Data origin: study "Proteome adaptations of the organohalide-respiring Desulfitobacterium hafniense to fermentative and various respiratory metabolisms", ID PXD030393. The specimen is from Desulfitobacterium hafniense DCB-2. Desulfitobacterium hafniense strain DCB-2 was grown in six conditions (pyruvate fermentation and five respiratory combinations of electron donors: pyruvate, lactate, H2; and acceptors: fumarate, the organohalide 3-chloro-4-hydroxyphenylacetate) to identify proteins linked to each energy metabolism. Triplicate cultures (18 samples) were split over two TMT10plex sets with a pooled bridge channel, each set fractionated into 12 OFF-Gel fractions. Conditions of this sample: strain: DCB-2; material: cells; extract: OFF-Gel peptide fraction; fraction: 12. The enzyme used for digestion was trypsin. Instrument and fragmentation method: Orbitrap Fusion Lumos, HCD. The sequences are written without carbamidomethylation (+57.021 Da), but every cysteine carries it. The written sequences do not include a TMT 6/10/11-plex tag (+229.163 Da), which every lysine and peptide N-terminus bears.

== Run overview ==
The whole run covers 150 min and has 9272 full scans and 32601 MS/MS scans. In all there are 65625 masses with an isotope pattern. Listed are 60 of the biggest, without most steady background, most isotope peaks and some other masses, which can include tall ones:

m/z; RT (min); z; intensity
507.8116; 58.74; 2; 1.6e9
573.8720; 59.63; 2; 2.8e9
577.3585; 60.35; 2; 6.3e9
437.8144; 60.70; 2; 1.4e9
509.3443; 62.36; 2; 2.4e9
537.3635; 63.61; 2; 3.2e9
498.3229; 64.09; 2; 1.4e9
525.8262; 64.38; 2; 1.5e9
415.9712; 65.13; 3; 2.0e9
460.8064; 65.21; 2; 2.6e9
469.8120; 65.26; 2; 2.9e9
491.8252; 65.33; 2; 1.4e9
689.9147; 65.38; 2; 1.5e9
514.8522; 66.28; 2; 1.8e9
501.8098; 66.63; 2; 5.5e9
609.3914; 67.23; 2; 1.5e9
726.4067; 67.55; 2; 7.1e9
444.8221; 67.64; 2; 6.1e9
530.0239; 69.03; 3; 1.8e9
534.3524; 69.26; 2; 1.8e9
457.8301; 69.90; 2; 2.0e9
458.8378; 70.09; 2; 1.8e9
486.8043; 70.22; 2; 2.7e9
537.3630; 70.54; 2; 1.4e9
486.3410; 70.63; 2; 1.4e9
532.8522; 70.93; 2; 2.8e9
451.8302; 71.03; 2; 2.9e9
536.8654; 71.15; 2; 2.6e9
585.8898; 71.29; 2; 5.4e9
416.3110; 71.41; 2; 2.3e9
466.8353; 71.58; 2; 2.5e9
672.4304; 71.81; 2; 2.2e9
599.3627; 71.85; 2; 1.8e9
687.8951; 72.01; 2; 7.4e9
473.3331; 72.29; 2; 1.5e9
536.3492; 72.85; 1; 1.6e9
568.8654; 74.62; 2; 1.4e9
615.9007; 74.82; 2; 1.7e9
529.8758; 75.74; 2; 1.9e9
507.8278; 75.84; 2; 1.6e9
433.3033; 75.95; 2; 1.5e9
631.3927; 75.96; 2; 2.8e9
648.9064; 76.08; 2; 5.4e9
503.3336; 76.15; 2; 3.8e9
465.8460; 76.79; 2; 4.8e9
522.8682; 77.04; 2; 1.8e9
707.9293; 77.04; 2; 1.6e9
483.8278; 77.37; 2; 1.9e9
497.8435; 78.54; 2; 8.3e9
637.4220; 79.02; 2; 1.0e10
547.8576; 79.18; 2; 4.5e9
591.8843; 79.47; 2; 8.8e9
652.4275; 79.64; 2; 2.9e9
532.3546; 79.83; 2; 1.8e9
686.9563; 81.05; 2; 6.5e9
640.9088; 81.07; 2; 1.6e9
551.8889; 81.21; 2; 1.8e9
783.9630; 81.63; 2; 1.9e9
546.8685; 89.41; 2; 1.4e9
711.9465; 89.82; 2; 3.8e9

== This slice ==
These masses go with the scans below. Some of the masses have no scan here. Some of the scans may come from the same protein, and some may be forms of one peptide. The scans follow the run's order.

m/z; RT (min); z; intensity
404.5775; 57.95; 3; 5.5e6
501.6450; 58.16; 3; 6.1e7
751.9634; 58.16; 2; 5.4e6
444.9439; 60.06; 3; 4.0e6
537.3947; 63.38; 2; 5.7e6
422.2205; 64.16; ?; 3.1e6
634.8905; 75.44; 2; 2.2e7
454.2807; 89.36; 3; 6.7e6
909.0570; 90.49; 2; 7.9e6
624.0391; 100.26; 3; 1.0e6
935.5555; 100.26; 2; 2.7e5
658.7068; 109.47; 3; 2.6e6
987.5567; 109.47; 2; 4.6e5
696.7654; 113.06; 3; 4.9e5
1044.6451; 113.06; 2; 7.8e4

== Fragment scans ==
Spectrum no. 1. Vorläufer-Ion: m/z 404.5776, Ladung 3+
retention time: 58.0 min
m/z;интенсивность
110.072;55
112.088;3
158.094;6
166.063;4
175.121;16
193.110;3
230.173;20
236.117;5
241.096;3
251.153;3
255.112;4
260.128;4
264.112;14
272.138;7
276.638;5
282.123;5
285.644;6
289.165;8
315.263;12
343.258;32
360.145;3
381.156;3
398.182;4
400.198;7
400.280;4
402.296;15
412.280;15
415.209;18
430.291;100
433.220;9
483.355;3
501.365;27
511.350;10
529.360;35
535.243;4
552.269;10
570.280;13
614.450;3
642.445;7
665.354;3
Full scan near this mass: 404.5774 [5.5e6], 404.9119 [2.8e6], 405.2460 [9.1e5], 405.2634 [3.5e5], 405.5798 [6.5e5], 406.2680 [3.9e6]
Peptide candidates:
- LSVIH(ox)QNR (confidence 65%)
Protein: Oxidoreductase domain protein (Dhaf_4503, B8FWK6), if the peptide is right
Fragment ions:
175.121  y1+
289.165  y2+
570.280  y4+
285.644  y4++
343.258  b1+
430.291  b2+
529.360  b3+
642.445  b4+
158.094  y1-NH3+
272.138  y2-NH3+
400.198  y3-NH3+
552.269  y4-H2O+
412.280  b2-H2O+
511.350  b3-H2O+
315.263  a1+
402.296  a2+
501.365  a3+
614.450  a4+
282.123  int H(ox)Q
110.072  Imm-H
112.088  Imm-R-NH3
230.173  intact tag

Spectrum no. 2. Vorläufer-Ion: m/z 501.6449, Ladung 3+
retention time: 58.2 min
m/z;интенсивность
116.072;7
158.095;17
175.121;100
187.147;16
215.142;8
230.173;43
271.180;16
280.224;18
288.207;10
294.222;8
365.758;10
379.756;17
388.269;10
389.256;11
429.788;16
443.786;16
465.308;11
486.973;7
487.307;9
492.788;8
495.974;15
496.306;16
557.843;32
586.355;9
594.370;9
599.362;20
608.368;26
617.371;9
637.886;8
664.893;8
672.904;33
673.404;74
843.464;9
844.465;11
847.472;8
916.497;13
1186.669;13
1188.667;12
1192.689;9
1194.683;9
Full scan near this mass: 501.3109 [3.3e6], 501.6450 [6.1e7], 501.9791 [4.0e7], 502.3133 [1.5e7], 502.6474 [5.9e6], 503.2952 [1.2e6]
Peptide candidates:
- KGNQDLTIR (confidence 99%)
Protein: Acriflavin resistance protein (Dhaf_4520, B8FWM3)
Fragment ions:
175.121  y1+
288.207  y2+
389.256  y3+
617.371  y5+
916.497  y8+
294.222  b1++
379.756  b3++
443.786  b4++
557.843  b6++
608.368  b7++
158.095  y1-NH3+
271.180  y2-NH3+
599.362  y5-H2O+
492.788  b5-NH3++
495.974  parent-NH3+++
187.147  int LT-CO
215.142  int LT
230.173  intact tag
496.306  parent-NH3+++ isotope

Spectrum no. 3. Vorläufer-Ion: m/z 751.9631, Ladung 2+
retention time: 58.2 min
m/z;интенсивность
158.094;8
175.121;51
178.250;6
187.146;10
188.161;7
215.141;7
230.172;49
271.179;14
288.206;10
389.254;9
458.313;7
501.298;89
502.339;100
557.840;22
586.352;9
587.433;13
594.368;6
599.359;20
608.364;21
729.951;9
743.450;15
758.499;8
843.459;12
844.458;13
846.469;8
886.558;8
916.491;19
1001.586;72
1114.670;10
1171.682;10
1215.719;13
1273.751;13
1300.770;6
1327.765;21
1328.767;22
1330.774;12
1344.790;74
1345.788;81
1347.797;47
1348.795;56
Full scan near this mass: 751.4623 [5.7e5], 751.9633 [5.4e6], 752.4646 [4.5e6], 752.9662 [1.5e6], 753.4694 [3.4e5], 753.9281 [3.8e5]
The same neutral mass as scan 2, in a different charge state and at about the same time. The peaks in common include scan 2's b6++, b7++, y1+, y2+, y3+ and y8+.
Peptide candidates:
- KGNQDLTIR (confidence 99%)
Protein: Acriflavin resistance protein (Dhaf_4520, B8FWM3)
Fragment ions:
175.121  y1+
288.206  y2+
389.254  y3+
502.339  y4+
916.491  y8+
587.433  b1+
758.499  b3+
886.558  b4+
1001.586  b5+
501.298  b5++
1114.670  b6+
557.840  b6++
1215.719  b7+
608.364  b7++
158.094  y1-NH3+
271.179  y2-NH3+
599.359  y5-H2O+
743.450  parent-NH3++
187.146  int LT-CO
215.141  int LT
230.172  intact tag

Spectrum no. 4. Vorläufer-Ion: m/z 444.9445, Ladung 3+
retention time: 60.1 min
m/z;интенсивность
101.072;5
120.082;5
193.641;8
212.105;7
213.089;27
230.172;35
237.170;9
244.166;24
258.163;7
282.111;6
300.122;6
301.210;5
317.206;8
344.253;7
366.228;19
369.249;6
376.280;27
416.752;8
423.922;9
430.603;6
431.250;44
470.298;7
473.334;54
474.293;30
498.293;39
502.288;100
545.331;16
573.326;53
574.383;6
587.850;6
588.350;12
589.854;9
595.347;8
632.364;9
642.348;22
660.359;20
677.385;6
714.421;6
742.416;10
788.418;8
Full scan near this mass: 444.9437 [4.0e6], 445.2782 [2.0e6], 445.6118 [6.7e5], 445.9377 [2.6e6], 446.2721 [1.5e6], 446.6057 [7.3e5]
Peptide candidates:
- REPFTPK (confidence 99%)
Protein: Metal dependent phosphohydrolase (Dhaf_1030, B8FZL6)
Fragment ions:
376.280  y1+
473.334  y2+
237.170  y2++
574.383  y3+
193.641  b1++
258.163  b2++
498.293  b2-NH3+
595.347  b3-NH3+
742.416  b4-NH3+
120.082  Imm-F
230.172  intact tag

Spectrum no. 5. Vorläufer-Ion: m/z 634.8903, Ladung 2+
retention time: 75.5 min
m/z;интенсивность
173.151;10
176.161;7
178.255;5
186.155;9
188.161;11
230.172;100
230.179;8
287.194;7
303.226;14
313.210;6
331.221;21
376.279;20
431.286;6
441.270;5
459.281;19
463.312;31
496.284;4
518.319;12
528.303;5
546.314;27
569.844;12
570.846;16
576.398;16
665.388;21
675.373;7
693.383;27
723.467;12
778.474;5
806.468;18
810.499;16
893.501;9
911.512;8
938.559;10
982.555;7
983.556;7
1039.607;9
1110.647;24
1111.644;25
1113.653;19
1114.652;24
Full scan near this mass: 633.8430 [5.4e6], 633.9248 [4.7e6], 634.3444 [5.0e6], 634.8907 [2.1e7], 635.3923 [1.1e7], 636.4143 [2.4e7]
Peptide candidates:
- TQSFLSK (confidence 99%)
Protein: ABC transporter related (Dhaf_4750, B8FYZ3)
Fragment ions:
376.279  y1+
463.312  y2+
576.398  y3+
723.467  y4+
810.499  y5+
938.559  y6+
331.221  b1+
459.281  b2+
546.314  b3+
693.383  b4+
806.468  b5+
893.501  b6+
441.270  b2-H2O+
528.303  b3-H2O+
675.373  b4-H2O+
303.226  a1+
431.286  a2+
518.319  a3+
665.388  a4+
778.474  a5+
230.172  intact tag

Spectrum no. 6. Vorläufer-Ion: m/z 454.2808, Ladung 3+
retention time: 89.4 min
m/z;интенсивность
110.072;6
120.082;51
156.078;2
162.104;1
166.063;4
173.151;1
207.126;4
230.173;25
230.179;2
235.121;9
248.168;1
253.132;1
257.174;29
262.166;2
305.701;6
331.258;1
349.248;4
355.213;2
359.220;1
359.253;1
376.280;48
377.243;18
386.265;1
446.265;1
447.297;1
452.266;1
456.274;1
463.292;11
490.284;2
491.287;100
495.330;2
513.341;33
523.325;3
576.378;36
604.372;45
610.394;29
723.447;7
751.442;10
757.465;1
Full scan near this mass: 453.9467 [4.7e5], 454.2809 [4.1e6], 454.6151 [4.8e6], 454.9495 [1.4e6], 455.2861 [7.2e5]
Peptide candidates:
- FNLFPHK (confidence 99%)
Protein: ABC transporter related (Dhaf_4750, B8FYZ3)
Fragment ions:
376.280  y1+
513.341  y2+
257.174  y2++
610.394  y3+
305.701  y3++
757.465  y4+
377.243  b1+
491.287  b2+
604.372  b3+
751.442  b4+
359.253  y1-NH3+
495.330  y2-H2O+
349.248  a1+
463.292  a2+
576.378  a3+
723.447  a4+
207.126  int PH-CO
235.121  int PH
110.072  Imm-H
120.082  Imm-F
230.173  intact tag

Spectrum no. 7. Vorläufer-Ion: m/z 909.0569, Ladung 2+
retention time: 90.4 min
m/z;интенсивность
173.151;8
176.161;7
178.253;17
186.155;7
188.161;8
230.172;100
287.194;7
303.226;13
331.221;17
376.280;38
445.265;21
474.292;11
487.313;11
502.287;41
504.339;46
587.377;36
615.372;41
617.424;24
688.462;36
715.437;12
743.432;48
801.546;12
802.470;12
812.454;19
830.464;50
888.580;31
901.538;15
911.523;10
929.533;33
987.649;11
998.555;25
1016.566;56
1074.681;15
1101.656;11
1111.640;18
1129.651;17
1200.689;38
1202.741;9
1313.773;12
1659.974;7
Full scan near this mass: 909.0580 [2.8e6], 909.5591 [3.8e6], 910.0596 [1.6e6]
Peptide candidates:
- TNGLQSVSIAIQK (confidence 99%)
Protein: Acriflavin resistance protein (Dhaf_4520, B8FWM3)
Fragment ions:
376.280  y1+
504.339  y2+
617.424  y3+
688.462  y4+
801.546  y5+
888.580  y6+
987.649  y7+
1074.681  y8+
1202.741  y9+
331.221  b1+
445.265  b2+
502.287  b3+
615.372  b4+
743.432  b5+
830.464  b6+
929.533  b7+
1016.566  b8+
1129.651  b9+
1200.689  b10+
1313.773  b11+
487.313  y2-NH3+
812.454  b6-H2O+
911.523  b7-H2O+
998.555  b8-H2O+
1111.640  b9-H2O+
303.226  a1+
474.292  a3+
587.377  a4+
715.437  a5+
802.470  a6+
901.538  a7+
1101.656  a9+
230.172  intact tag

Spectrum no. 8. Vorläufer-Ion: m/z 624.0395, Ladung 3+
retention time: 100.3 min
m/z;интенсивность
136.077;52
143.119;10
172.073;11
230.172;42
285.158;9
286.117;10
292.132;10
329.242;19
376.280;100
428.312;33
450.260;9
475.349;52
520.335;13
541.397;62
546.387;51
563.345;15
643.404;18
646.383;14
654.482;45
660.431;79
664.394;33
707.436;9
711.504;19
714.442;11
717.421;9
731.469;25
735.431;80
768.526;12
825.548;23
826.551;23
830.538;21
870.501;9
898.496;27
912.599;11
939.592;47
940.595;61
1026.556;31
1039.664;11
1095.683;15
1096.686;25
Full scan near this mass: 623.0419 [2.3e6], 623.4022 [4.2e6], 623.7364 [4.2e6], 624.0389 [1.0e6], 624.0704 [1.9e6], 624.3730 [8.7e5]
Peptide candidates:
- YGLTAYQIANGLK (confidence 99%)
Protein: Acriflavin resistance protein (Dhaf_4520, B8FWM3)
Fragment ions:
376.280  y1+
546.387  y3+
660.431  y4+
731.469  y5+
450.260  b2+
563.345  b3+
664.394  b4+
735.431  b5+
898.496  b6+
1026.556  b7+
643.404  y4-NH3+
714.442  y5-NH3+
646.383  b4-H2O+
717.421  b5-H2O+
707.436  a5+
870.501  a6+
172.073  int NG
285.158  int NGL
292.132  int YQ
136.077  Imm-Y
230.172  intact tag

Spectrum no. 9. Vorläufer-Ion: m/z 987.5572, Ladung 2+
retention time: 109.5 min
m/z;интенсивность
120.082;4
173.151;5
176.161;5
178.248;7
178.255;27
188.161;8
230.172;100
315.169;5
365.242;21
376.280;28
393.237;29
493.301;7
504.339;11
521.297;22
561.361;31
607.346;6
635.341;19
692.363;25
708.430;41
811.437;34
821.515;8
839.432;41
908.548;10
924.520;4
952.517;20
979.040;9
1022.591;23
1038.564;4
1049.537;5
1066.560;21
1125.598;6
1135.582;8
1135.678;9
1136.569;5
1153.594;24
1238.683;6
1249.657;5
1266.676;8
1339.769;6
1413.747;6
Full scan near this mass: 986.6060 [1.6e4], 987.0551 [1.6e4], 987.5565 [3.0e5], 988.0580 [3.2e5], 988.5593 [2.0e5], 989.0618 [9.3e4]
Peptide candidates:
- YQNGFINSIFGQK (confidence 99%)
Protein: Uncharacterized protein (Dhaf_0992, B8FYG5)
Fragment ions:
376.280  y1+
504.339  y2+
561.361  y3+
708.430  y4+
821.515  y5+
908.548  y6+
1022.591  y7+
1135.678  y8+
1339.769  y10+
393.237  b1+
521.297  b2+
635.341  b3+
692.363  b4+
839.432  b5+
952.517  b6+
1066.560  b7+
1153.594  b8+
1266.676  b9+
1413.747  b10+
1049.537  b7-NH3+
1135.582  b8-H2O+
1136.569  b8-NH3+
1249.657  b9-NH3+
365.242  a1+
493.301  a2+
607.346  a3+
811.437  a5+
924.520  a6+
1038.564  a7+
1125.598  a8+
1238.683  a9+
979.040  parent-NH3++
315.169  int INS
120.082  Imm-F
230.172  intact tag

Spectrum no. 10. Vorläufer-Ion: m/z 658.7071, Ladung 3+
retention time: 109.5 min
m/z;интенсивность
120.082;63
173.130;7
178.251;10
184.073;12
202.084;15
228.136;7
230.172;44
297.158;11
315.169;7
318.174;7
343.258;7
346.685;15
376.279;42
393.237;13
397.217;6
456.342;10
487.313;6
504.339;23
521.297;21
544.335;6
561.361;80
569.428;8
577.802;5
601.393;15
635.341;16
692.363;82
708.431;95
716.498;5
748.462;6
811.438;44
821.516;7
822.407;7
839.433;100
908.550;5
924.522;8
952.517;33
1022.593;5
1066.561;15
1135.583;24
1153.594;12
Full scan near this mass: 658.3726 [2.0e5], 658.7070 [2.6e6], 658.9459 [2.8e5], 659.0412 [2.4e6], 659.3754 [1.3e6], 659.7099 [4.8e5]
Same neutral mass as scan 9, in a different charge state and at about the same time. Recurring here: that scan's b8+, y1+, y2+, y3+, y4+, y5+, y6+ and y7+.
Peptide candidates:
- YQNGFINSIFGQK (confidence 99%)
Protein: Uncharacterized protein (Dhaf_0992, B8FYG5)
Fragment ions:
376.279  y1+
504.339  y2+
561.361  y3+
708.431  y4+
821.516  y5+
908.550  y6+
1022.593  y7+
393.237  b1+
521.297  b2+
635.341  b3+
692.363  b4+
839.433  b5+
952.517  b6+
1066.561  b7+
1153.594  b8+
487.313  y2-NH3+
544.335  y3-NH3+
822.407  b5-NH3+
1135.583  b8-H2O+
811.438  a5+
924.522  a6+
184.073  int NS-H2O
202.084  int NS
228.136  int IN
297.158  int INS-H2O
315.169  int INS
120.082  Imm-F
230.172  intact tag

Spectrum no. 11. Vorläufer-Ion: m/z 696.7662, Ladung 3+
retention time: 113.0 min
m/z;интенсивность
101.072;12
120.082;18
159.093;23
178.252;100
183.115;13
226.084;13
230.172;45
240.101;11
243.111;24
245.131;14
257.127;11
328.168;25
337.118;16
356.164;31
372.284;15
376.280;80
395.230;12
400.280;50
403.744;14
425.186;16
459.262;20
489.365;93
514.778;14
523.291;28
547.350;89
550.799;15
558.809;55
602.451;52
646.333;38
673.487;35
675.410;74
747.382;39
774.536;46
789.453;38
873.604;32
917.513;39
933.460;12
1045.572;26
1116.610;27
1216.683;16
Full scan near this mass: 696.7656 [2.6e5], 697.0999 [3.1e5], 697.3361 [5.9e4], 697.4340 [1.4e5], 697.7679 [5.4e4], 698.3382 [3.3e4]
Peptide candidates:
- GIFQNQQAVVTALIK (confidence 99%)
Protein: Transcriptional repressor, CopY family (Dhaf_2098, B8FRZ6)
Fragment ions:
376.280  y1+
489.365  y2+
602.451  y3+
673.487  y4+
774.536  y5+
873.604  y6+
400.280  b2+
547.350  b3+
675.410  b4+
789.453  b5+
917.513  b6+
1045.572  b7+
1116.610  b8+
372.284  a2+
243.111  int QN
257.127  int QQ
101.072  Imm-Q
120.082  Imm-F
230.172  intact tag

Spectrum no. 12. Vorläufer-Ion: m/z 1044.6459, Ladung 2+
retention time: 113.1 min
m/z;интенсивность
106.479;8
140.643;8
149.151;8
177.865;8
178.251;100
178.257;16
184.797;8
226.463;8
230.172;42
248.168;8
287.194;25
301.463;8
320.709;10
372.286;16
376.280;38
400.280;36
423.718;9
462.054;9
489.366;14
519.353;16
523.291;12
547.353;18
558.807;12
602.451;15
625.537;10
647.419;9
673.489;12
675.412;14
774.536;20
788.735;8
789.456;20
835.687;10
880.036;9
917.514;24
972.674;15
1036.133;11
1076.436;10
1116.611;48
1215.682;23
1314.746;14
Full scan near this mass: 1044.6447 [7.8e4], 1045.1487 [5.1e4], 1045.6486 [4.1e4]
The same neutral mass as scan 11, in a different charge state and at about the same time. Shared peaks include scan 11's b5+, b6+, b8+, y1+, y2+, y3+, y4+ and y5+.
Peptide candidates:
- GIFQNQQAVVTALIK (confidence 99%)
Protein: Transcriptional repressor, CopY family (Dhaf_2098, B8FRZ6)
Fragment ions:
376.280  y1+
489.366  y2+
602.451  y3+
673.489  y4+
774.536  y5+
972.674  y7+
287.194  b1+
400.280  b2+
547.353  b3+
675.412  b4+
789.456  b5+
917.514  b6+
1116.611  b8+
1215.682  b9+
1314.746  b10+
372.286  a2+
519.353  a3+
647.419  a4+
1036.133  parent-NH3++
230.172  intact tag

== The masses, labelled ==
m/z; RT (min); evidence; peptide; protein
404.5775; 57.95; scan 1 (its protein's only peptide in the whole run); LSVIH(ox)QNR (uncertain); Oxidoreductase domain protein (B8FWK6), if the peptide is right (rests on one peptide)
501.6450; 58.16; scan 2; KGNQDLTIR; Acriflavin resistance protein (B8FWM3)
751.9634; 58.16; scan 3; KGNQDLTIR; Acriflavin resistance protein (B8FWM3)
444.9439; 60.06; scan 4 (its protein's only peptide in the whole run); REPFTPK; Metal dependent phosphohydrolase (B8FZL6) (rests on one peptide)
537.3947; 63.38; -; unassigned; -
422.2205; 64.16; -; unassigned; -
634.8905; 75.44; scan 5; TQSFLSK; ABC transporter related (B8FYZ3)
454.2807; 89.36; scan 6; FNLFPHK; ABC transporter related (B8FYZ3)
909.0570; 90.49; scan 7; TNGLQSVSIAIQK; Acriflavin resistance protein (B8FWM3)
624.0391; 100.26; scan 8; YGLTAYQIANGLK; Acriflavin resistance protein (B8FWM3)
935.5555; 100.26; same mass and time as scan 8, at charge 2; YGLTAYQIANGLK; Acriflavin resistance protein (B8FWM3)
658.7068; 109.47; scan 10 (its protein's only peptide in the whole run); YQNGFINSIFGQK; Uncharacterized protein (B8FYG5) (rests on one peptide)
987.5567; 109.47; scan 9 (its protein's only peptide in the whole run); YQNGFINSIFGQK; Uncharacterized protein (B8FYG5) (rests on one peptide)
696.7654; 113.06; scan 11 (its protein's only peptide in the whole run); GIFQNQQAVVTALIK; Transcriptional repressor, CopY family (B8FRZ6) (rests on one peptide)
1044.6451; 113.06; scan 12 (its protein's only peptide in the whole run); GIFQNQQAVVTALIK; Transcriptional repressor, CopY family (B8FRZ6) (rests on one peptide)

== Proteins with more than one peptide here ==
- Scans 2, 3, 7 and 8: 3 peptides of Acriflavin resistance protein (Dhaf_4520, B8FWM3). These scans cover residues 221-229, 274-286 and 728-740 of its 1043 residues.
- Scans 5 and 6: 2 peptides of ABC transporter related (Dhaf_4750, B8FYZ3). These scans cover residues 85-91 and 231-237 of its 239 residues.